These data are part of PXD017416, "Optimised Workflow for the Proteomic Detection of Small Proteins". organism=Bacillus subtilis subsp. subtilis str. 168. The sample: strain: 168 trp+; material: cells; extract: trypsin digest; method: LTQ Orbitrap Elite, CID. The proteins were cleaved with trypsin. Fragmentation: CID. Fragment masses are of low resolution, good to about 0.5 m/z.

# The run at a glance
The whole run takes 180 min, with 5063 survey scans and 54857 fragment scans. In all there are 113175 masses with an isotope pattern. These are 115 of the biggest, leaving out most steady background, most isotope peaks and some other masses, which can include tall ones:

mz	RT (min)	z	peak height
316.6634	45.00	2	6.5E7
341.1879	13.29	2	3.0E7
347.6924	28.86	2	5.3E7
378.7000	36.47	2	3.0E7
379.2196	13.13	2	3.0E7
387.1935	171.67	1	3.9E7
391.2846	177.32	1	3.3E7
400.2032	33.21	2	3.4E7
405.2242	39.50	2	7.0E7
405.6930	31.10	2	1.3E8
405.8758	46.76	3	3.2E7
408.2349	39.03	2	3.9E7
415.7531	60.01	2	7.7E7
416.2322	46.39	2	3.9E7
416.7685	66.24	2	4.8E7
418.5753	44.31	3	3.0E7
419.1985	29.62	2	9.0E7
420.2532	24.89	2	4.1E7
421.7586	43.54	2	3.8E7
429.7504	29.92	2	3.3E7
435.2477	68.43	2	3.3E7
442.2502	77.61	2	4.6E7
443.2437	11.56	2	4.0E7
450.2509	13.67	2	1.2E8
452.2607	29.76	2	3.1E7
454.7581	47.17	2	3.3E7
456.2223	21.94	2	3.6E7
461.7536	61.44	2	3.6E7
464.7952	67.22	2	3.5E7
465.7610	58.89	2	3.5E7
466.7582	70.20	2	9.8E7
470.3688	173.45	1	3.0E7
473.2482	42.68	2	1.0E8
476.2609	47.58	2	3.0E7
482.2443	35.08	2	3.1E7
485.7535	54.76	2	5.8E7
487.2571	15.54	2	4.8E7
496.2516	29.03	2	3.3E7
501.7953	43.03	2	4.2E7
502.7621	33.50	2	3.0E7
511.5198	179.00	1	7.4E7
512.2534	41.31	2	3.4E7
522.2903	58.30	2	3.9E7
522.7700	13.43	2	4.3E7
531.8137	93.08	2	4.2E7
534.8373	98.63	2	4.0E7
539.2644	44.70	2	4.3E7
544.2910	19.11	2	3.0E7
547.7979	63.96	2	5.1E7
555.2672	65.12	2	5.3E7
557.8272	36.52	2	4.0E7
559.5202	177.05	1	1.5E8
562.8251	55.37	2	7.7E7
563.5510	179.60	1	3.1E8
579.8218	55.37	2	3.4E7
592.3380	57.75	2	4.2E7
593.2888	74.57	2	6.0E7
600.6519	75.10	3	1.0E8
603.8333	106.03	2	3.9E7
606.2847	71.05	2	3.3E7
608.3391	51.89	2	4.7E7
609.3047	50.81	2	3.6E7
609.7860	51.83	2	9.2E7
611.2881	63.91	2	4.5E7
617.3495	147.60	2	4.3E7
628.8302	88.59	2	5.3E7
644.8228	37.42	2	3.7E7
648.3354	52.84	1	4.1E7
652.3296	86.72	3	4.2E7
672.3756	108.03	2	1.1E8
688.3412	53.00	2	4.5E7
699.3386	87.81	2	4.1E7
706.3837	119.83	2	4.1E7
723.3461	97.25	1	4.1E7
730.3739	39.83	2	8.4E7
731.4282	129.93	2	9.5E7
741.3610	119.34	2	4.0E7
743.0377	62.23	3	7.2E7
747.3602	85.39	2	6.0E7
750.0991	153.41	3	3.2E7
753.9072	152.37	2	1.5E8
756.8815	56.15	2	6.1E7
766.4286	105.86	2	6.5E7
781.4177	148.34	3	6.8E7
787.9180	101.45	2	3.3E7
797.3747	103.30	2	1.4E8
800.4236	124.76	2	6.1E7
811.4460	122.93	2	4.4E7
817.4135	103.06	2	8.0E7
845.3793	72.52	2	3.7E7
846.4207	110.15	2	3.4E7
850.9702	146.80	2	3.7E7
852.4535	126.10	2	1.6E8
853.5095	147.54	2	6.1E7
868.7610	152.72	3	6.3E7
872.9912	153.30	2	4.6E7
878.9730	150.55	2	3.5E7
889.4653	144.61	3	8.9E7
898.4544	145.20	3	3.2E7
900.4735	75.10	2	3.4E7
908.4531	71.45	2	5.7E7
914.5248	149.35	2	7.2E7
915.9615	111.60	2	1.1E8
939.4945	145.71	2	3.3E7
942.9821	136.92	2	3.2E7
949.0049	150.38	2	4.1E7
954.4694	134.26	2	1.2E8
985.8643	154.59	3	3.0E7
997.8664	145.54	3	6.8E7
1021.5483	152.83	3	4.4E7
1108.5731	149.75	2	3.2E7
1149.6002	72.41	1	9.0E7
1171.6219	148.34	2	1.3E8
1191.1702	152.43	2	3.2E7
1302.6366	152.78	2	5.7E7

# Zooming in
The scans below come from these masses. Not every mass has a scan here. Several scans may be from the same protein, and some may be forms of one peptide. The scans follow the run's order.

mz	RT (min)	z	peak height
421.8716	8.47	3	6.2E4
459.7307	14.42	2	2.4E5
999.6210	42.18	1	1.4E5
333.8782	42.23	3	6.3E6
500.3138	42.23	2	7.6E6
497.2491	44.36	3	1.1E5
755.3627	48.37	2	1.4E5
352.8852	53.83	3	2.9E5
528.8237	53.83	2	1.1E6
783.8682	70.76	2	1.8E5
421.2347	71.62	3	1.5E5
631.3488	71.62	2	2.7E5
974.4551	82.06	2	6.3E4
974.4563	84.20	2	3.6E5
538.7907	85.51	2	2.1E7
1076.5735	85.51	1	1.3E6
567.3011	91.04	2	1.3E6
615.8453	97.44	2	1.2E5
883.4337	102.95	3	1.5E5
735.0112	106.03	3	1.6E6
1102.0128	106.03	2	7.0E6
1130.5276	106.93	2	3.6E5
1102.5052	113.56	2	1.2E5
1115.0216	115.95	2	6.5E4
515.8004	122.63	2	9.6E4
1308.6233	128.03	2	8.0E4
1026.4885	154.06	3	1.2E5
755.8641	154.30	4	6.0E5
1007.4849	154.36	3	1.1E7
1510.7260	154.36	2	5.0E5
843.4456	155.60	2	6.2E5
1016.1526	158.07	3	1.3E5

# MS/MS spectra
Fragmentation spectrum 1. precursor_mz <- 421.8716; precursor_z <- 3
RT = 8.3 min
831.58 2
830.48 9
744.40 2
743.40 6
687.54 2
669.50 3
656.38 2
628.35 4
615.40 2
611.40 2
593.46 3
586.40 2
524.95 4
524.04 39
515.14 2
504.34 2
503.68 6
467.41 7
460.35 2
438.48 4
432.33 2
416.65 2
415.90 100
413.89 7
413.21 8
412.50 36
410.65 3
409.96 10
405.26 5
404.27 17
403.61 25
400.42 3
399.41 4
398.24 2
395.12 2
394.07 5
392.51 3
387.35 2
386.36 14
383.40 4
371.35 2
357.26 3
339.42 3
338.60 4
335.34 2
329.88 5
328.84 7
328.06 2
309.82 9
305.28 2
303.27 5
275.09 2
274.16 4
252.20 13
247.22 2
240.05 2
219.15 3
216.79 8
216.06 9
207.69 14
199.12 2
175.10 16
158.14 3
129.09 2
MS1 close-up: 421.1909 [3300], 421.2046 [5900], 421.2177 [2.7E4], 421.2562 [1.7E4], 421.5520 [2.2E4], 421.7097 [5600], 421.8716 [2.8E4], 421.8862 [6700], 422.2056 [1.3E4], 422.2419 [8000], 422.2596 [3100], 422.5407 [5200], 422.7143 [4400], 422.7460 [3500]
Assignments: y1 +R = 175.10; y2 +K = 303.27; y3 +E = 432.33; y4^2+ +A = 252.20; y5^2+ +D = 309.82; y7^2+ +KE = 438.48; precursor-H2O^3+ = 415.90
Call: EQMKEDAEKR
Est. probability: 0.99

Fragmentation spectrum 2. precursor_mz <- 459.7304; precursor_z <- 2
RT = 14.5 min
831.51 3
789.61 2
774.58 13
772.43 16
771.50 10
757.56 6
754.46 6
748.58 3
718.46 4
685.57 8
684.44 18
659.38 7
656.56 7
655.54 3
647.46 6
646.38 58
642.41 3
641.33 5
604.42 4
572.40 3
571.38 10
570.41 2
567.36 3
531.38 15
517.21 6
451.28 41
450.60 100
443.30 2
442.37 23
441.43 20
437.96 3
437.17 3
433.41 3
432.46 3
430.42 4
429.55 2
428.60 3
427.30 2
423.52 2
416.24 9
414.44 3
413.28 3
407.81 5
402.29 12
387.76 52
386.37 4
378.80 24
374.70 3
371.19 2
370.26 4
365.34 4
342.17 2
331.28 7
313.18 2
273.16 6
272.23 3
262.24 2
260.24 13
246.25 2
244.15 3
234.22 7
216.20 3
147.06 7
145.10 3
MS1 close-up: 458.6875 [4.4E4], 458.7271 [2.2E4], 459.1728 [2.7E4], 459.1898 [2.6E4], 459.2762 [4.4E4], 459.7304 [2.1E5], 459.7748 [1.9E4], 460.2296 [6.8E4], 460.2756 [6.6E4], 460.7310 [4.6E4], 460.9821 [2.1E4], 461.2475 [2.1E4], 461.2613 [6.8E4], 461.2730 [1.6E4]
Assignments: y1 +K = 147.06; y2 +L = 260.24; y3 +A = 331.28; y4 +A = 402.29; y5 +E = 531.38; y6 +D = 646.38; y7 +Q = 774.58; y7^2+ = 387.76; y8 +G = 831.51; y8^2+ = 416.24; b2 +SG = 145.10; b3 +Q = 273.16; b5 +DE = 517.21; b7 +AA = 659.38; b8 +L = 772.43; y7-H2O^2+ = 378.80; b4-H2O = 370.26; b7-H2O = 641.33; b8-H2O = 754.46; precursor-H2O^2+ = 450.60; y6 13C = 647.46
Call: SGQDEAALK
Est. probability: 0.99

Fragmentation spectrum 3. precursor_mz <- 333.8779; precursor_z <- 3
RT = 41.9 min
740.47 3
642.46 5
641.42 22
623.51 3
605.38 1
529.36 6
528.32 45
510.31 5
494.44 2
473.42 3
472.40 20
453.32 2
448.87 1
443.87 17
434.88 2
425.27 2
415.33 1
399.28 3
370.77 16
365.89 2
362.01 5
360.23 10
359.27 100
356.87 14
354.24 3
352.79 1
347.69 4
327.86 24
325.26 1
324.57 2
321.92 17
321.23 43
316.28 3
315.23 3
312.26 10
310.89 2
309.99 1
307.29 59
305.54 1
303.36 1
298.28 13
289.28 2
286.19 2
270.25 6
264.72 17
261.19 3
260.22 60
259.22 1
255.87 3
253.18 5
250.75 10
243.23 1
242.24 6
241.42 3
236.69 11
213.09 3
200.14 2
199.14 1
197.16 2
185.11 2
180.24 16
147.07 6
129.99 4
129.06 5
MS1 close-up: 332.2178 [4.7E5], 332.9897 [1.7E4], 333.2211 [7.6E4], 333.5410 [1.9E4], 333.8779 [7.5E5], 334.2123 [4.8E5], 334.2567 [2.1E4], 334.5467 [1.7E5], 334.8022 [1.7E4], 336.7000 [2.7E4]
Assignments: y1 +K = 147.07; y2 +L = 260.22; y3 +V = 359.27; y3^2+ = 180.24; y4 +L = 472.40; y4^2+ = 236.69; y6^2+ +EE = 365.89; y7^2+ +R = 443.87; b2 +LR = 270.25; b3 +E = 399.28; b4 +E = 528.32; b4^2+ = 264.72; b5 +L = 641.42; b5^2+ = 321.23; b6 +V = 740.47; b6^2+ = 370.77; y6-H2O^2+ = 356.87; b2-NH3 = 253.18; b4-H2O = 510.31; b5-H2O^2+ = 312.26; precursor-H2O^3+ = 327.86; y3 13C = 360.23; y4 13C = 473.42; b4 13C = 529.36; b5 13C = 642.46
Call: LREELVLK
Est. probability: 0.99

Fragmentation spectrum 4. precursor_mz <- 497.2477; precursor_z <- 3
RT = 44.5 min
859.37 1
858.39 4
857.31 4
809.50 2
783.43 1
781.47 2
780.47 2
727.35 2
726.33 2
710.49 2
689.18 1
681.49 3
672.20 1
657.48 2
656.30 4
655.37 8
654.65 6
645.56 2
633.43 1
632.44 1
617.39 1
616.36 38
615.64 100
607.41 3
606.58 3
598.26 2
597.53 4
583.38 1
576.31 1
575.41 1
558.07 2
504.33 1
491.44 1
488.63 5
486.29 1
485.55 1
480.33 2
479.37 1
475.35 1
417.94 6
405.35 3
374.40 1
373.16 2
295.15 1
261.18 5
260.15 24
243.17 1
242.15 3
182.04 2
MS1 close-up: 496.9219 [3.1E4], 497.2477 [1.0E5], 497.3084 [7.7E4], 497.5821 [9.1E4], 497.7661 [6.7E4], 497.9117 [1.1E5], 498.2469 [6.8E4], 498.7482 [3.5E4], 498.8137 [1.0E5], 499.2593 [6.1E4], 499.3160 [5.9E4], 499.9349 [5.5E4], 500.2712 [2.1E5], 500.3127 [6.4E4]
Assignments: y2 +LK = 260.15; y7^2+ = 417.94; y12^2+ = 654.65; b9 = 858.39; b12^2+ +KED = 615.64; y2-H2O = 242.15; b9 13C = 859.37
Call: [Gln->pyro-Glu]-QAIGSTDAMKEDLK
Est. probability: 0.90

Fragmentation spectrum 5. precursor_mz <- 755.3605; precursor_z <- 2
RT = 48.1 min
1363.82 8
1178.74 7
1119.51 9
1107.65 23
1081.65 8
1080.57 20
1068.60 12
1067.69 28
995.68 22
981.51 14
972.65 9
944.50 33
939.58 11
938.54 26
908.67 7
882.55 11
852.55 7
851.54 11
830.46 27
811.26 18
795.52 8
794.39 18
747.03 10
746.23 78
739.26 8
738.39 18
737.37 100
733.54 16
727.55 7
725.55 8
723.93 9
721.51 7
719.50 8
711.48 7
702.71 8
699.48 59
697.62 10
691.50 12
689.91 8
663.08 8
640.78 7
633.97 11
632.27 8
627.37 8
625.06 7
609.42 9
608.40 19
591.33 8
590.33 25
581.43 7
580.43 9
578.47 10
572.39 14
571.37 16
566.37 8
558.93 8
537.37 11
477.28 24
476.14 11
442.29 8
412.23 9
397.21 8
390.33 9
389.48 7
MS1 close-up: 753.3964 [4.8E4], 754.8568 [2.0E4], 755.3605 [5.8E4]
Assignments: y6 = 699.48; y7 +M = 830.46; y8 +N = 944.50; y9 +Y = 1107.65; y10 +A = 1178.74; y12^2+ +AE = 689.91; b5 = 566.37; b7 +NM = 811.26; b12 = 1363.82; b7-NH3 = 794.39; b10-NH3 = 1119.51; precursor-H2O^2+ = 746.23; b7-NH3 13C = 795.52
Call: MAEAYNMPVENIK
Est. probability: 0.99

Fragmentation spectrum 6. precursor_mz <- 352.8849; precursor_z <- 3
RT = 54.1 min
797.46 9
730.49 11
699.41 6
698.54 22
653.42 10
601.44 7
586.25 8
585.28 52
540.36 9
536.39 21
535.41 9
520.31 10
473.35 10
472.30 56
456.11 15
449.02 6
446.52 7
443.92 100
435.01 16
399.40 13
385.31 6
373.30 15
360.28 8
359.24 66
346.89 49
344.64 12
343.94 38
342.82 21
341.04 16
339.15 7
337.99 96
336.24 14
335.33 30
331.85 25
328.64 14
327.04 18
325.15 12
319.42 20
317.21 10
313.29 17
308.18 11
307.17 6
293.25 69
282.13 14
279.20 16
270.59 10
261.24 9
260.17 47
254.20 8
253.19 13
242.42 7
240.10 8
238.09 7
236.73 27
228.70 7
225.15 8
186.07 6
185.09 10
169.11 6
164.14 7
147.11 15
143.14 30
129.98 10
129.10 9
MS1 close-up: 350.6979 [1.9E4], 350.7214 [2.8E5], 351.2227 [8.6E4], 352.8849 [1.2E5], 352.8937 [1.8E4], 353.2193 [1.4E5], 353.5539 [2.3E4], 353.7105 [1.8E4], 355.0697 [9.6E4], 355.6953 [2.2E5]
Against scan 3, the neutral mass is about 57.02 Da heavier. Shared peaks include scan 3's y1, y2, y3, y4, y4^2+ and y7^2+. Shifted by that mass, divided by the ion's charge: that scan's b4 to 585.28, b4^2+ to 293.25, b6 to 797.46, b6^2+ to 399.40.
Assignments: y1 +K = 147.11; y2 +L = 260.17; y3 +V = 359.24; y4 +L = 472.30; y4^2+ = 236.73; y5 +E = 601.44; y6 +E = 730.49; y7^2+ +R = 443.92; b2^2+ +[Carbamidomethyl]-LR = 164.14; b3^2+ +E = 228.70; b4 +E = 585.28; b4^2+ = 293.25; b6 +LV = 797.46; b6^2+ = 399.40; y1-H2O = 129.10; a1 = 143.14; b3 or b7^2+ = 456.11; precursor-H2O^3+ = 346.89; y3 13C = 360.28; y4 13C = 473.35; b4 13C = 586.25
Call: [Carbamidomethyl]-LREELVLK
Est. probability: 0.85
Also possible: another sequence or form (0.15)

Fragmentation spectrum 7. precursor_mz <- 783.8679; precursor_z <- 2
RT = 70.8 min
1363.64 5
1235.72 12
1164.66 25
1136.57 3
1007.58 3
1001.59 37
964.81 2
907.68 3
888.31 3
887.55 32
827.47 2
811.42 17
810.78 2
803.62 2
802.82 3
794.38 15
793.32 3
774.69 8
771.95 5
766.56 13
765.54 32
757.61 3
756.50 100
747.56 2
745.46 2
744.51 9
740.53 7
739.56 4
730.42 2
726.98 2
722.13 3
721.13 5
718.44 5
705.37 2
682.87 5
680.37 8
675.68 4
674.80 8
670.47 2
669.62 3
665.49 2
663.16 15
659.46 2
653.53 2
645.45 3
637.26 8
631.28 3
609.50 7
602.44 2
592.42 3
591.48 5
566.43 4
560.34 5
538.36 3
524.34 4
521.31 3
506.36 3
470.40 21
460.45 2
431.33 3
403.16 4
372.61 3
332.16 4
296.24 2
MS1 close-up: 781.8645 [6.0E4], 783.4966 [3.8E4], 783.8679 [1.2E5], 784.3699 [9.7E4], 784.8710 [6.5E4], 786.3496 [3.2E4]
Assignments: -
Call: no reliable match

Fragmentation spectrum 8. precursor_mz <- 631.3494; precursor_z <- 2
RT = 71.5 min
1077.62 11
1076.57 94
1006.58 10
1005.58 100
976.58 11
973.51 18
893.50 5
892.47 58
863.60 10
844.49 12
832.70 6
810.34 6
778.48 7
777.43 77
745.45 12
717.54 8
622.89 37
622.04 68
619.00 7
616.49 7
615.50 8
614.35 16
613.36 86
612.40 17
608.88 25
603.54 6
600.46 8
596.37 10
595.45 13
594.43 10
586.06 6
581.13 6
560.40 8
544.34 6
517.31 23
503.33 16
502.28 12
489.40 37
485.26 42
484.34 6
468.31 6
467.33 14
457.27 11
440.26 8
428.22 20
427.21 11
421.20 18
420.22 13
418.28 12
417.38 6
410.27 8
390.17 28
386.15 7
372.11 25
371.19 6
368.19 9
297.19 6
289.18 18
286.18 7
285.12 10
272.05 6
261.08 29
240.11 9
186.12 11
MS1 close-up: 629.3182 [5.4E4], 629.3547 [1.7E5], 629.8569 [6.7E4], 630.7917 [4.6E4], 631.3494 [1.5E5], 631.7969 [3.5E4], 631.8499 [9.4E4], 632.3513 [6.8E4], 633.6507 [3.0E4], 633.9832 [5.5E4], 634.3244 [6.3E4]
Assignments: y2 +NR = 289.18; y3 +E = 418.28; y4 +V = 517.31; y6 +FL = 777.43; y7 +D = 892.47; y8 +I = 1005.58; y8^2+ = 503.33; y9 +A = 1076.57; b1 +[Carbamidomethyl]-K = 186.12; b4 +AID = 485.26; b6 +FL = 745.45; b7 +V = 844.49; b8 +E = 973.51; b9^2+ +N = 544.34; y2-NH3 = 272.05; y5-H2O = 612.40; y5-NH3 = 613.36; b2-NH3 = 240.11; b4-H2O = 467.33; a4 = 457.27; a6 = 717.54; precursor-H2O^2+ = 622.04; y6 13C = 778.48; y7 13C = 893.50; y8 13C = 1006.58; y9 13C = 1077.62
Call: [Carbamidomethyl]-KAIDFLVENR
Est. probability: 0.85
Also possible: another sequence or form (0.15)

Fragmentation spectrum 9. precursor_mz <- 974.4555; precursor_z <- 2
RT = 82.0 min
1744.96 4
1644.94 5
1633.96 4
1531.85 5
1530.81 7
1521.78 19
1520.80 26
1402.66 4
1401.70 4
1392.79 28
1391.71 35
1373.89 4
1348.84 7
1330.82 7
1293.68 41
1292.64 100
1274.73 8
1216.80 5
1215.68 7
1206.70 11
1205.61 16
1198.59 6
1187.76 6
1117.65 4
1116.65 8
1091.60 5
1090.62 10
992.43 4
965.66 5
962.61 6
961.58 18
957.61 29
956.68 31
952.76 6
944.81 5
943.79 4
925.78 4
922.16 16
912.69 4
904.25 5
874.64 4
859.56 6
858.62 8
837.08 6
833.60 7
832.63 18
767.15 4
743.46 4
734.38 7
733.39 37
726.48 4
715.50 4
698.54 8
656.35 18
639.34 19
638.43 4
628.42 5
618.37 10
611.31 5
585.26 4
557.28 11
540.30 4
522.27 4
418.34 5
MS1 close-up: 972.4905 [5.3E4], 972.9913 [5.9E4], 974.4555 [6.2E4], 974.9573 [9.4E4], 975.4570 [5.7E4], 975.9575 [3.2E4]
Assignments: -
Call: no confident match

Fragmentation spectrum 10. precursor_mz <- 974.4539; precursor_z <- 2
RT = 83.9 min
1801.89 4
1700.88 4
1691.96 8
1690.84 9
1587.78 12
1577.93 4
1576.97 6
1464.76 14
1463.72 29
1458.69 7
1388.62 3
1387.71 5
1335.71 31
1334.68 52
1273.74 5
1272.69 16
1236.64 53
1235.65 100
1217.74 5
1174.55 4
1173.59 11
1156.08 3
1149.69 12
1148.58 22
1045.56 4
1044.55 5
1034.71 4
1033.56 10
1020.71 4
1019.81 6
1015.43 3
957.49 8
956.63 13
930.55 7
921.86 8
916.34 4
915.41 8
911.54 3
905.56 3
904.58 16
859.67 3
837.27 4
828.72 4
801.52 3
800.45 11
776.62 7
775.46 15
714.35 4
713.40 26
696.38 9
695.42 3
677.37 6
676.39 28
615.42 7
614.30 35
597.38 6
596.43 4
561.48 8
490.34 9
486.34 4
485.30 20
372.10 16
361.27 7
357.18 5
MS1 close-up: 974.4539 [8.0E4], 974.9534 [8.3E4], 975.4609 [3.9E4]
Assignments: y3 +LTK = 361.27; y4 +E = 490.34; y5 +A = 561.48; y6 +D = 676.39; y7 +V = 775.46; y8 +E = 904.58; y9 +E = 1033.56; y10 +D = 1148.58; y11 +S = 1235.65; y12 +V = 1334.68; y13 +E = 1463.72; y15 +NL = 1690.84; b3 +[Carbamidomethyl]-AEN = 372.10; b4 +L = 485.30; b5 +E = 614.30; b6 +V = 713.40; b7 +S = 800.45; b8 +D = 915.41; b9 +E = 1044.55; b10 +E = 1173.59; b11 +V = 1272.69; b12 +D = 1387.71; b13 +A = 1458.69; b14 +E = 1587.78; b15 +L = 1700.88; y11-H2O = 1217.74; b5-H2O = 596.43; b5-NH3 = 597.38; b6-H2O = 695.42; b6-NH3 = 696.38; b4 13C = 486.34; b5 13C = 615.42; y6 13C = 677.37; b6 13C = 714.35; y7 13C = 776.62; b7 13C = 801.52; y8 13C = 905.56; b8 13C = 916.34; y9 13C = 1034.71; b9 13C = 1045.56; y10 13C = 1149.69; b10 13C = 1174.55; y11 13C = 1236.64; b11 13C = 1273.74; y12 13C = 1335.71; b12 13C = 1388.62; y13 13C = 1464.76; y15 13C = 1691.96
Call: [Carbamidomethyl]-AENLEVSDEEVDAELTK
Est. probability: 0.70
Also possible: another sequence or form (0.30)

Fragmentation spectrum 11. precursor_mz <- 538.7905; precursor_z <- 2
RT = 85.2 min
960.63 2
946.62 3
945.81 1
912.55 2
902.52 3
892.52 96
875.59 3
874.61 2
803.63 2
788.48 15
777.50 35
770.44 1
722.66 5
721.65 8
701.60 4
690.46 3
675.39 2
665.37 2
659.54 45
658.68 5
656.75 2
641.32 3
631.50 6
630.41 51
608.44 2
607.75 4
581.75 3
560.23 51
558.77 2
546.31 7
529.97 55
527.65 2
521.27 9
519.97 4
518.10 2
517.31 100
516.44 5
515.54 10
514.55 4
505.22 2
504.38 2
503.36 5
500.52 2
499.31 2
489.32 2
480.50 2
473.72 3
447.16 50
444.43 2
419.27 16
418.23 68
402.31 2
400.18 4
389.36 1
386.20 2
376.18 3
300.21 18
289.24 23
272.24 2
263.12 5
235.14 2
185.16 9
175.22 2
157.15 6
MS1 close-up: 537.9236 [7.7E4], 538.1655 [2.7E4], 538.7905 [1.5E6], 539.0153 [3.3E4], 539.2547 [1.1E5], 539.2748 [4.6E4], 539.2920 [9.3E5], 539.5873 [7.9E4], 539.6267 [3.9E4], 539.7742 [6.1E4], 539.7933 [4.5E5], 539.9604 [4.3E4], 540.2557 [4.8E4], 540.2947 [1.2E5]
Relative to scan 8, this peptide measures about 185.12 Da lighter. Recurring here: that scan's y2, y3, y4, y6, y7 and y8^2+. Moved by the same mass: that scan's b4 to 300.21 (b3 here), b6 to 560.23 (b5 here), b7 to 659.54 (b6 here), b8 to 788.48 (b7 here).
Assignments: y2 +NR = 289.24; y3 +E = 418.23; y4 +V = 517.31; y5 +L = 630.41; y6 +F = 777.50; y7 +D = 892.52; y8^2+ +I = 503.36; b2 +AI = 185.16; b3 +D = 300.21; b5 +FL = 560.23; b6 +V = 659.54; b7 +E = 788.48; b8 +N = 902.52; y3-H2O = 400.18; b6-H2O = 641.32; b4 or y7^2+ = 447.16; precursor-H2O^2+ = 529.97; y3 13C = 419.27
Call: AIDFLVENR
Est. probability: 0.99

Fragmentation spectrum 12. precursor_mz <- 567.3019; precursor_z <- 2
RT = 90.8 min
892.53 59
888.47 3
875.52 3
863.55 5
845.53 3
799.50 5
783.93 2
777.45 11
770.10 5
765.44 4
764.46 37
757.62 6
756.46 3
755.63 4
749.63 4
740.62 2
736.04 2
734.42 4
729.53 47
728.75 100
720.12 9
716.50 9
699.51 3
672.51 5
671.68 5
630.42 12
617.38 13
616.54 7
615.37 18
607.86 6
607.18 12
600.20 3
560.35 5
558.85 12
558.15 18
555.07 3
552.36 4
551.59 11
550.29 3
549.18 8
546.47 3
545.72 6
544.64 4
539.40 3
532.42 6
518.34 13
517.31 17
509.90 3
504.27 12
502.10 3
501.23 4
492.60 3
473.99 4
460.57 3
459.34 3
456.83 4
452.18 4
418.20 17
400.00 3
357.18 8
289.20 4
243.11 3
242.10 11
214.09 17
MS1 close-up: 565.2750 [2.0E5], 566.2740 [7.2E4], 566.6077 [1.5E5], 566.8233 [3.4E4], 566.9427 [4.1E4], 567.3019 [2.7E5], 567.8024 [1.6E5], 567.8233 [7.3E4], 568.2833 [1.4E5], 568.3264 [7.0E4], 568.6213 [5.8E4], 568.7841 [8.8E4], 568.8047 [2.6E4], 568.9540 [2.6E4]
Against scan 11, this peptide measures about 57.02 Da heavier. Shared peaks include scan 11's y2, y3, y4, y5, y6 and y7. Shifted by that mass: that scan's b2 to 242.10, b3 to 357.18, b5 to 617.38, b6 to 716.50, b7 to 845.53.
Assignments: y2 +NR = 289.20; y3 +E = 418.20; y4 +V = 517.31; y5 +L = 630.42; y6 +F = 777.45; y7 +D = 892.53; b2 +[Carbamidomethyl]-AI = 242.10; b3 +D = 357.18; b4 +F = 504.27; b5 +L = 617.38; b6 +V = 716.50; b7 +E = 845.53; y7-NH3 = 875.52; a2 = 214.09; precursor-H2O^2+ = 558.15
Call: [Carbamidomethyl]-AIDFLVENR
Est. probability: 0.65
Also possible: another sequence or form (0.35)

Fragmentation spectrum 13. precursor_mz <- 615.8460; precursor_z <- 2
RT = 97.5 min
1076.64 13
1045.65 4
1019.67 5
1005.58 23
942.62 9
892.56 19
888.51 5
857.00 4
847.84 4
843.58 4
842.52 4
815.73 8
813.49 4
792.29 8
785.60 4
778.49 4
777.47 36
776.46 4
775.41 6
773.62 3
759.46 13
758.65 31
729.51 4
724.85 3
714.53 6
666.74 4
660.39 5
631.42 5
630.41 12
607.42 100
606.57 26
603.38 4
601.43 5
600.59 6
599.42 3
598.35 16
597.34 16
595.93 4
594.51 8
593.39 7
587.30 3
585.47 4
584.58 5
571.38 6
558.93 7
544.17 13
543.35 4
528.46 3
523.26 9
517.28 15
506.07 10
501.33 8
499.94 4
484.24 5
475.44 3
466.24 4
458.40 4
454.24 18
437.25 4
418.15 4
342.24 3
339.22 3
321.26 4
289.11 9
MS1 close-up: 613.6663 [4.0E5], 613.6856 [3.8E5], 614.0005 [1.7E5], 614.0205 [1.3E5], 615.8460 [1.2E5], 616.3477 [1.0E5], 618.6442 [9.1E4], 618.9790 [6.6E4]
Relative to scan 8, the neutral mass is about 31.01 Da lighter. The peaks in common include that scan's y2, y3, y4, y6, y7, y8 and y9. Moved by the same mass: scan 8's b4 to 454.24, b6 to 714.53, b7 to 813.49, b8 to 942.62.
Assignments: y2 +NR = 289.11; y3 +E = 418.15; y4 +V = 517.28; y5 +L = 630.41; y6 +F = 777.47; y7 +D = 892.56; y8 +I = 1005.58; y9 +A = 1076.64; b3 +[Delta:H(2)C(2)]-KAI = 339.22; b4 +D = 454.24; b6 +FL = 714.53; b7 +V = 813.49; b8 +E = 942.62; b3-H2O = 321.26; b4-NH3 = 437.25; y5 13C = 631.42; y6 13C = 778.49
Call: [Delta:H(2)C(2)]-KAIDFLVENR
Est. probability: 0.90

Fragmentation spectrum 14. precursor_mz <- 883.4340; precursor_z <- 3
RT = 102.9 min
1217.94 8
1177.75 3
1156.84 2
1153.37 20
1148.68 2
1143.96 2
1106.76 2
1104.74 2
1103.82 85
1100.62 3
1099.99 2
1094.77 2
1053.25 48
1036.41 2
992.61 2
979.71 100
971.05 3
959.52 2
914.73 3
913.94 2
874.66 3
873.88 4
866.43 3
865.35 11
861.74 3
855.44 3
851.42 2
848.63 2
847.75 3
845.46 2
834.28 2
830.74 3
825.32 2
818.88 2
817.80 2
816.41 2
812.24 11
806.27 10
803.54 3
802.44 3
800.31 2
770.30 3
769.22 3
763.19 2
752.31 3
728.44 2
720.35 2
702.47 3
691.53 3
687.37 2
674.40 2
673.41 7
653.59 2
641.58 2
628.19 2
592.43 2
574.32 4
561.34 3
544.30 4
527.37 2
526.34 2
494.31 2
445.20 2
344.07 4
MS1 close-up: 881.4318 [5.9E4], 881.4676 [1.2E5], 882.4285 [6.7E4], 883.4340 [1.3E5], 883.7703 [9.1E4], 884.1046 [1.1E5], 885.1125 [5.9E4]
Assignments: y5 = 561.34; y13^2+ = 720.35; y17^2+ = 979.71; y18^2+ +F = 1053.25; y19^2+ +T = 1103.82; y20^2+ +V = 1153.37; y21^2+ +E = 1217.94; y21^3+ = 812.24; b3 +DVE = 344.07; b6 +VTF = 691.53; y21-H2O^3+ = 806.27; b5-H2O = 526.34; b6-H2O = 673.41; b6-H2O 13C = 674.40
Call: DVEVTFPEEYH[Carbamidomethyl]AEDLAGKPAVFK
Est. probability: 0.55
Also possible: DVEVTFPEEYHAEDLAGK[Carbamidomethyl]PAVFK (0.15); another sequence or form (0.30)
The peaks do not settle the modification site.

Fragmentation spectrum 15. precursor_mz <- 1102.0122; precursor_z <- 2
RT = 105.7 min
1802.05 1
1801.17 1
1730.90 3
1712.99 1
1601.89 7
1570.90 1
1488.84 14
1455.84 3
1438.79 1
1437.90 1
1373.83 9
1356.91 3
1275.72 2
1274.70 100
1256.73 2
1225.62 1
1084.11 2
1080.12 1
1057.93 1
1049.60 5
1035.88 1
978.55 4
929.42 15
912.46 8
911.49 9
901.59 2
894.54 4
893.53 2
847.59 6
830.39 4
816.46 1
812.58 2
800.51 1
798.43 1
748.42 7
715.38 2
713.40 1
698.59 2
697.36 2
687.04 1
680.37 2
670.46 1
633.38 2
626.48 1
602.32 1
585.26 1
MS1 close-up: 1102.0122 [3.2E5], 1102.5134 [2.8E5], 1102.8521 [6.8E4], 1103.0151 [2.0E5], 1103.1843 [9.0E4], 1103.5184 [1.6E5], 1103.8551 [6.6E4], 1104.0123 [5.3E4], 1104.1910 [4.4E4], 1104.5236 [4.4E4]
Assignments: y5 = 633.38; y6 +D = 748.42; y7 +V = 847.59; y8 +M = 978.55; y9 +A = 1049.60; y11 +PQ = 1274.70; y12 +V = 1373.83; y13 +D = 1488.84; y14 +I = 1601.89; y15 +E = 1730.90; b7 = 715.38; b9 +DV = 929.42; b12 +PQA = 1225.62; b14 +MV = 1455.84; b8-H2O = 812.58; b9-H2O = 911.49; y11 13C = 1275.72
Call: ASENAEIDVPQAMVDTELDR
Est. probability: 0.99

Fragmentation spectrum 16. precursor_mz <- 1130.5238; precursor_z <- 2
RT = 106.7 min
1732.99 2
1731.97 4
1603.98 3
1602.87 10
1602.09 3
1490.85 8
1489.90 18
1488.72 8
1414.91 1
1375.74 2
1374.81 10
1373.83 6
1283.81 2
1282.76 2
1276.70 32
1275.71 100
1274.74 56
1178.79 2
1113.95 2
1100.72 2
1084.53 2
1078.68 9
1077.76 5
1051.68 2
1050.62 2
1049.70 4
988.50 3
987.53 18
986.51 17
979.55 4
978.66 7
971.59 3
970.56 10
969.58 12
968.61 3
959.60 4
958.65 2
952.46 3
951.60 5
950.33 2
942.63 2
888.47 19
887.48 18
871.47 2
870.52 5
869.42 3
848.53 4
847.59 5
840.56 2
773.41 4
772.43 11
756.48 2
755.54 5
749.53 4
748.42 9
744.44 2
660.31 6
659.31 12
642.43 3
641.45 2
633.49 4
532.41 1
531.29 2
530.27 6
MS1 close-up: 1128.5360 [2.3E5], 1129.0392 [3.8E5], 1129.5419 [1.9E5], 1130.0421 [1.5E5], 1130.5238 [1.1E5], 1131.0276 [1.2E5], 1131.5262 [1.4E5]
Relative to scan 15, the neutral mass is about 57.02 Da heavier. Shared peaks include scan 15's y5, y6, y7, y8, y9, y11, y12 and y13. Shifted by that mass: that scan's b7 to 772.43, b9 to 986.51, b12 to 1282.76.
Assignments: y5 = 633.49; y6 +D = 748.42; y7 +V = 847.59; y8 +M = 978.66; y9 +A = 1049.70; y11 +PQ = 1274.74; y12 +V = 1373.83; y13 +D = 1488.72; b5 = 530.27; b6 +E = 659.31; b7 +I = 772.43; b8 +D = 887.48; b9 +V = 986.51; b12 +PQA = 1282.76; b6-H2O = 641.45; b6-NH3 = 642.43; b7-NH3 = 755.54; b8-H2O = 869.42; b8-NH3 = 870.52; b9-H2O = 968.61; b9-NH3 = 969.58; b5 13C = 531.29; b6 13C = 660.31; y6 13C = 749.53; b7-NH3 13C = 756.48; b7 13C = 773.41; b8-NH3 13C = 871.47; y8 13C = 979.55; y9 13C = 1050.62
Call: [Carbamidomethyl]-ASENAEIDVPQAMVDTELDR
Est. probability: 0.60
Also possible: ASE[Carbamidomethyl]NAEIDVPQAMVDTELDR (0.10); another sequence or form (0.30)
The peaks do not settle the modification site.

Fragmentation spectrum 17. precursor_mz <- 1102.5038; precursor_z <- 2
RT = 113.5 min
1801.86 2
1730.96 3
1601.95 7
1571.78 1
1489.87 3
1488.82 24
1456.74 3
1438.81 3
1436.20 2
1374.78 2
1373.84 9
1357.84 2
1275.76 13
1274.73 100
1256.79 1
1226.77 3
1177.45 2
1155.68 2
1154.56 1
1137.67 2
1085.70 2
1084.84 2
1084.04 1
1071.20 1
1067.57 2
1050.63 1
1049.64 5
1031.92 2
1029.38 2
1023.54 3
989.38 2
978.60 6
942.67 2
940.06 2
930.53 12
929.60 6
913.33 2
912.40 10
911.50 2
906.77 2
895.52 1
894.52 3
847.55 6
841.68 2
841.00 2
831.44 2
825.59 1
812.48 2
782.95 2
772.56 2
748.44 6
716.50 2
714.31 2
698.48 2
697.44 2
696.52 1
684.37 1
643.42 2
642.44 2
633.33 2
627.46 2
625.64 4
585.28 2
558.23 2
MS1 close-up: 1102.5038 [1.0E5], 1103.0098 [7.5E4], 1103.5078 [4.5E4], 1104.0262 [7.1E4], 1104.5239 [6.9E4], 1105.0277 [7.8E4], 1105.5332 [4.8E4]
Against scan 15, the neutral mass is about 0.98 Da heavier. Recurring here: that scan's y7, y8, y9, y11, y12, y13, y14 and y15.
Assignments: y5 = 633.33; y6 +D = 748.44; y7 +V = 847.55; y8 +M = 978.60; y9 +A = 1049.64; y11 +PQ = 1274.73; y12 +V = 1373.84; y13 +D = 1488.82; y14 +I = 1601.95; y15 +E = 1730.96; y18^2+ +EN[Deamidated]A = 1023.54; b8 = 831.44; b9 +V = 930.53; b11 +PQ = 1155.68; b12 +A = 1226.77; b14 +MV = 1456.74; b15 +D = 1571.78; b6-H2O = 585.28; b7-H2O = 698.48; b9-H2O = 912.40; b14-H2O = 1438.81; b9-H2O 13C = 913.33; y9 13C = 1050.63; y11 13C = 1275.76; y12 13C = 1374.78; y13 13C = 1489.87
Call: ASEN[Deamidated]AEIDVPQAMVDTELDR
Est. probability: 0.95

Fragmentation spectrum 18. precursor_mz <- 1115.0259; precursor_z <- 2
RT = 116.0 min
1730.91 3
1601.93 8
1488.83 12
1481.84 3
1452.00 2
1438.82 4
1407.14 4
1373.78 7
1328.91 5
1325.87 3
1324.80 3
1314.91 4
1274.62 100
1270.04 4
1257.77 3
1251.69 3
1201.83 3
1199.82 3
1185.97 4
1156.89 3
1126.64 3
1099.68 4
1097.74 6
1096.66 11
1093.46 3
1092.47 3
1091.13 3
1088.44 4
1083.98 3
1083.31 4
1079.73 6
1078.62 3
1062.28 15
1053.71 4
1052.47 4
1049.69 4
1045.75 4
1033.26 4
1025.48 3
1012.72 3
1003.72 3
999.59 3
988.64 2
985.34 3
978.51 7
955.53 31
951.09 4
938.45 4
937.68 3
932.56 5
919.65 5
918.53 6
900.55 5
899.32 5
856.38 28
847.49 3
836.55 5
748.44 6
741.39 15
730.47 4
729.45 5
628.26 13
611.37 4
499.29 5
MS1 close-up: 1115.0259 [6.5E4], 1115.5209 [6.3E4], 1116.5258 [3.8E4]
Compared with scan 15, the neutral mass is about 26.03 Da heavier. Shared peaks include that scan's y7, y8, y9, y11, y12, y13, y14 and y15. Moved by the same mass: scan 15's b7 to 741.39, b9 to 955.53, b12 to 1251.69, b14 to 1481.84.
Assignments: y6 = 748.44; y7 +V = 847.49; y8 +M = 978.51; y9 +A = 1049.69; y11 +PQ = 1274.62; y12 +V = 1373.78; y13 +D = 1488.83; y14 +I = 1601.93; y15 +E = 1730.91; b5 = 499.29; b6 +E = 628.26; b7 +I = 741.39; b8 +D = 856.38; b9 +V = 955.53; b10 +P = 1052.47; b12 +QA = 1251.69; b14 +MV = 1481.84; b6-NH3 = 611.37; b9-NH3 = 938.45
Call: [Delta:H(2)C(2)]-ASENAEIDVPQAMVDTELDR
Est. probability: 0.80
Also possible: another sequence or form (0.20)

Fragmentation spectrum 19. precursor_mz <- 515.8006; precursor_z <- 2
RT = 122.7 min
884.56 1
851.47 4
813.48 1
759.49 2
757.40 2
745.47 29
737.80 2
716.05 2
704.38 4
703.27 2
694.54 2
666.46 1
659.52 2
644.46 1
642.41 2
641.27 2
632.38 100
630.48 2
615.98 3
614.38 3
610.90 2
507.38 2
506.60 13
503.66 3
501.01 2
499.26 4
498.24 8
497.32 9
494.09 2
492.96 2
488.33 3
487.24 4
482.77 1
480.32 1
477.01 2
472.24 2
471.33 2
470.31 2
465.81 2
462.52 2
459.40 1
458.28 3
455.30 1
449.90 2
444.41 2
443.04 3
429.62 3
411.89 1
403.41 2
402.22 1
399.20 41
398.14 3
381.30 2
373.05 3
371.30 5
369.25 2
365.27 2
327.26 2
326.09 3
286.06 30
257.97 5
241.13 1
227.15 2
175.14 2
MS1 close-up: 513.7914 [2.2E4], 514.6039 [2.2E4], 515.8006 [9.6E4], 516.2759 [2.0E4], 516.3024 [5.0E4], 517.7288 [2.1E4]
Assignments: y6 = 632.38; y7 +L = 745.47; y9^2+ +GL = 458.28; b3 +DGL = 286.06; b4 +L = 399.20; y6-H2O = 614.38; a4 = 371.30; precursor-H2O^2+ = 506.60
Call: DGLLPGLFAK
Est. probability: 0.99

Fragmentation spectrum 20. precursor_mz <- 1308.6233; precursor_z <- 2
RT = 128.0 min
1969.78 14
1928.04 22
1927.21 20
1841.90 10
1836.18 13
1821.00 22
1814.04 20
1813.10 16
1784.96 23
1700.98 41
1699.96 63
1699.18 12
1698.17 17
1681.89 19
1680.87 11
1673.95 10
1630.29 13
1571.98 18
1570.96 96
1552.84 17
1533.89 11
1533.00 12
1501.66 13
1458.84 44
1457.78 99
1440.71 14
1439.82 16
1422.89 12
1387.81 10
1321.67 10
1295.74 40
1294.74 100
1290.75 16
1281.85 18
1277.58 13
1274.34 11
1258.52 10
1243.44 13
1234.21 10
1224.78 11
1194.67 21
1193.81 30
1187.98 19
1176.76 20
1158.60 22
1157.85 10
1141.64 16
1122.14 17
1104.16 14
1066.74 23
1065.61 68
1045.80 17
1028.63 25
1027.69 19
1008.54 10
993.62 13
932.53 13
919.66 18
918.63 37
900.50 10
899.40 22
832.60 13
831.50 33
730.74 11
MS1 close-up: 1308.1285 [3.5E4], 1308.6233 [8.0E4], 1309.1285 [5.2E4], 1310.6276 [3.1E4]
Assignments: y8 = 831.50; y9 +S = 918.63; y10 +F = 1065.61; y11 +Q = 1193.81; y12 +T = 1294.74; y13 +Y = 1457.78; y14 +L = 1570.96; y15 +E = 1699.96; y16 +L = 1813.10; y17 +N = 1927.21; y20^2+ +QGM = 1122.14; b10 = 1158.60; b11 +Y = 1321.67; b12 +T = 1422.89; b15 +QFS = 1784.96; b16 +G = 1841.90; y13-H2O = 1439.82; y14-H2O = 1552.84; y15-H2O = 1681.89; b9-NH3 = 1028.63; b10-NH3 = 1141.64; b14-NH3 = 1680.87; y8 13C = 832.60; y9 13C = 919.66; y10 13C = 1066.74; y11 13C = 1194.67; y12 13C = 1295.74; y13-H2O 13C = 1440.71; y13 13C = 1458.84; y14 13C = 1571.98; y15 13C = 1700.98; y17 13C = 1928.04
Call: LQMQGMNLELYTQFSGQDEAALK at M+1
Est. probability: 0.90

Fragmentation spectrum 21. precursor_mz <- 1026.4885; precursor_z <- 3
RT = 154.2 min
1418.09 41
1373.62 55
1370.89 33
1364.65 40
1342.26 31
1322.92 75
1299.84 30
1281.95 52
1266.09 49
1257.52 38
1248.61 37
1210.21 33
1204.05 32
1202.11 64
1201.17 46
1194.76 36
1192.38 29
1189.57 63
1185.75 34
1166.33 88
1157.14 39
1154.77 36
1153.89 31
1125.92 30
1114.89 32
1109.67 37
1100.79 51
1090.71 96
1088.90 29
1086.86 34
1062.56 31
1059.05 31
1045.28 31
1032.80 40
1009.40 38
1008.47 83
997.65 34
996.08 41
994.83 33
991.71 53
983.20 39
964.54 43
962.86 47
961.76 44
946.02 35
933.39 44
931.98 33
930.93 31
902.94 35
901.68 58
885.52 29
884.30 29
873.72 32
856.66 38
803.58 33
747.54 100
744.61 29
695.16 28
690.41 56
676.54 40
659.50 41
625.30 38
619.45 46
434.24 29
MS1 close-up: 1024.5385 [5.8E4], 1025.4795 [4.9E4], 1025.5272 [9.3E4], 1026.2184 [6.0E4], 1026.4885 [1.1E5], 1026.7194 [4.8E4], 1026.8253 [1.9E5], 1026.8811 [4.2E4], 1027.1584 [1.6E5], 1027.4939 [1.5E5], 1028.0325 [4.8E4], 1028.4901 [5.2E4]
Assignments: y3 +TE[Carbamidomethyl]K = 434.24; y5 +EL = 676.54; y6 +A = 747.54; y8 +TL = 961.76; y9 +E = 1090.71; y10 +V = 1189.57; y21^2+ = 1248.61; b9 = 1088.90; b17^2+ = 994.83; b18^2+ +E = 1059.05; b19^2+ +T = 1109.67; b20^2+ +L = 1166.33; b22^2+ +AE = 1266.09; b23^2+ +L = 1322.92; b24^2+ +T = 1373.62
Call: ELPELDDEFAKDIDEEVETLAELTE[Carbamidomethyl]K
Est. probability: 0.65
Also possible: another sequence or form (0.35)

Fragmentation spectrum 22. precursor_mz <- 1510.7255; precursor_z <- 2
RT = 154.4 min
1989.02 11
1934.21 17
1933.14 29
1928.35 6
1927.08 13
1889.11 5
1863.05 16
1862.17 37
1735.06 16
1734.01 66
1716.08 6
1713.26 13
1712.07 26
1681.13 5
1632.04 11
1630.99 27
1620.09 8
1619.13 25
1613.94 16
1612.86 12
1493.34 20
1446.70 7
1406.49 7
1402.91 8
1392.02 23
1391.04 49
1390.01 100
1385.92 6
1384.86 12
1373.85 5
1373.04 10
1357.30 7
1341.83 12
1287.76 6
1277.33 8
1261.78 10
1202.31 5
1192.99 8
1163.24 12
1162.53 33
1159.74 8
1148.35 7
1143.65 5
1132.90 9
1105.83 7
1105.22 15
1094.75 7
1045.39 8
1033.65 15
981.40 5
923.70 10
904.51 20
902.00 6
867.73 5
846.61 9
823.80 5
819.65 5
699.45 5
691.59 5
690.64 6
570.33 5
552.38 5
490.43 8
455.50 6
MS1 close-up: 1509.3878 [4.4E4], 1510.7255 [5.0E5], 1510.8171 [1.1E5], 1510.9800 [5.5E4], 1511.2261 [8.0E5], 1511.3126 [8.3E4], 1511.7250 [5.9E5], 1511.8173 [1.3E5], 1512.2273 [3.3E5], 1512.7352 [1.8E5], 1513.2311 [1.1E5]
Assignments: y4 = 490.43; y6 +AE = 690.64; y8 +TL = 904.51; y9 +E = 1033.65; y10 +V = 1132.90; y11 +E = 1261.78; y14 +IDE = 1619.13; y15 +D = 1734.01; y15^2+ = 867.73; y16 +K = 1862.17; y17 +A = 1933.14; y19^2+ +EF = 1105.22; y20^2+ +D = 1162.53; y24^2+ = 1390.01; b10 = 1159.74; b11 +K = 1287.76; b12 +D = 1402.91; b14 +ID = 1630.99; b16 +EE = 1889.11; y15-H2O = 1716.08; b8-H2O = 923.70; b12-H2O = 1384.86; b14-H2O = 1612.86; b14-NH3 = 1613.94; y14 13C = 1620.09; b14 13C = 1632.04; y15 13C = 1735.06; y16 13C = 1863.05; y17 13C = 1934.21
Call: ELPELDDEFAKDIDEEVETLAELTEK
Est. probability: 0.99

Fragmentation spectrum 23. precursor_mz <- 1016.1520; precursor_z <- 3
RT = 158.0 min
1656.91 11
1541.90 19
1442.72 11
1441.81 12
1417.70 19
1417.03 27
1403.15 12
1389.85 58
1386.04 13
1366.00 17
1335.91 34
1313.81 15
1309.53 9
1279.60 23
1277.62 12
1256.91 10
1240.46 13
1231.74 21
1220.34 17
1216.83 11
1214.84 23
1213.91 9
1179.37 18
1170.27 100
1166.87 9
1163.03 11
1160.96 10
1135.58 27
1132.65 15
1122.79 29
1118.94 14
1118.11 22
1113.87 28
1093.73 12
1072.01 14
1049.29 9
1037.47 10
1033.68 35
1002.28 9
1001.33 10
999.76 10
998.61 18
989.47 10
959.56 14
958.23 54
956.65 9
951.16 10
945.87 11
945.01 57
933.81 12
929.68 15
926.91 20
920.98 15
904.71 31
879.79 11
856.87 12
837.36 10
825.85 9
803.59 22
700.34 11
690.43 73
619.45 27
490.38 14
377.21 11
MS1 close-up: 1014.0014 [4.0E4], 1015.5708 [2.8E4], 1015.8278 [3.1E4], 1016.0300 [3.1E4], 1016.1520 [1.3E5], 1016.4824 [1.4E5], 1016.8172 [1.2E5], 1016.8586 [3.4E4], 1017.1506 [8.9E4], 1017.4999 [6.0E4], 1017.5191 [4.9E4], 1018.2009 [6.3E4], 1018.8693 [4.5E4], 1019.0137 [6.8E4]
Assignments: y3 +TEK = 377.21; y4 +L = 490.38; y5 +E = 619.45; y6 +A = 690.43; y7 +L = 803.59; y8 +T = 904.71; y9 +E = 1033.68; y10 +V = 1132.65; y20^2+ = 1163.03; y21^2+ +D = 1220.34; y24^2+ +PEL = 1389.85; y24^3+ = 926.91; b11 = 1313.81; b13 +DI = 1541.90; b14 +D = 1656.91; b16^2+ +EE = 958.23; b18^2+ +VE = 1072.01; b19^2+ +T = 1122.79; b20^2+ +L = 1179.37; b21^2+ +A = 1214.84; b23^2+ +EL = 1335.91; b17-H2O^2+ = 998.61; b20-H2O^2+ = 1170.27; b25-H2O^2+ = 1441.81
Call: [Delta:H(2)C(2)]-ELPELDDEFAKDIDEEVETLAELTEK
Est. probability: 0.30
Also possible: another sequence or form (0.70)

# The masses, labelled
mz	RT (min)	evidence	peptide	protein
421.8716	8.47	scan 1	EQMKEDAEKR	tig
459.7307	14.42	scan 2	SGQDEAALK	tig
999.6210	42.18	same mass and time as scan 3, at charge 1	LREELVLK	tig
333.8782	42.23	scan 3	LREELVLK	tig
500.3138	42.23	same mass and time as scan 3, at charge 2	LREELVLK	tig
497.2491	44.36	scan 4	[Gln->pyro-Glu]-QAIGSTDAMKEDLK	tig
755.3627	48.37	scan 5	MAEAYNMPVENIK	tig
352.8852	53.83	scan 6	[Carbamidomethyl]-LREELVLK	tig
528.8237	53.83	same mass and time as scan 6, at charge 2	[Carbamidomethyl]-LREELVLK	tig
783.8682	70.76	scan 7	not assigned	-
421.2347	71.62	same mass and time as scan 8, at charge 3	[Carbamidomethyl]-KAIDFLVENR	tig
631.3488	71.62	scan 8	[Carbamidomethyl]-KAIDFLVENR	tig
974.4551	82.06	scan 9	not assigned	-
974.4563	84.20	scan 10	[Carbamidomethyl]-AENLEVSDEEVDAELTK (uncertain)	tig, if the peptide is right
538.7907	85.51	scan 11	AIDFLVENR	tig
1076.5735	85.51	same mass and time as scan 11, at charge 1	AIDFLVENR	tig
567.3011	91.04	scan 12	[Carbamidomethyl]-AIDFLVENR (uncertain)	tig, if the peptide is right
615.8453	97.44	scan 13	[Delta:H(2)C(2)]-KAIDFLVENR	tig
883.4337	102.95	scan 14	DVEVTFPEEYH[Carbamidomethyl]AEDLAGKPAVFK (uncertain)	tig, if the peptide is right
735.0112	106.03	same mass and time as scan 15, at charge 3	ASENAEIDVPQAMVDTELDR	tig
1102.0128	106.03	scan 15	ASENAEIDVPQAMVDTELDR	tig
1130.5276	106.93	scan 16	[Carbamidomethyl]-ASENAEIDVPQAMVDTELDR (uncertain)	tig, if the peptide is right
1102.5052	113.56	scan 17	ASEN[Deamidated]AEIDVPQAMVDTELDR	tig
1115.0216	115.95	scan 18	[Delta:H(2)C(2)]-ASENAEIDVPQAMVDTELDR (uncertain)	tig, if the peptide is right
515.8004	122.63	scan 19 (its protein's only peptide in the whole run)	DGLLPGLFAK	mtrA (rests on one peptide)
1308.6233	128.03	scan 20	LQMQGMNLELYTQFSGQDEAALK at M+1	tig
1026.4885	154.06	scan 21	ELPELDDEFAKDIDEEVETLAELTE[Carbamidomethyl]K (uncertain)	tig, if the peptide is right
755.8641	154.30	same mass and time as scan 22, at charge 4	ELPELDDEFAKDIDEEVETLAELTEK	tig
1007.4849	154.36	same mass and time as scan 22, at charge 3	ELPELDDEFAKDIDEEVETLAELTEK	tig
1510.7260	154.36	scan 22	ELPELDDEFAKDIDEEVETLAELTEK	tig
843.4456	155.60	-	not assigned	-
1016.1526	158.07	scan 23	[Delta:H(2)C(2)]-ELPELDDEFAKDIDEEVETLAELTEK (only a guess)	tig, if the peptide is right

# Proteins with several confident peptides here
- Scans 1, 2, 3, 4, 5, 6, 8, 11, 13, 15, 17, 20 and 22: 10 peptides of Trigger factor (tig, P80698). These scans cover residues 246-271, 288-315, 324-356, 386-412 and 415-424 of its 424 residues. Scans 10, 12, 14, 16, 18, 21 and 23 may belong here too.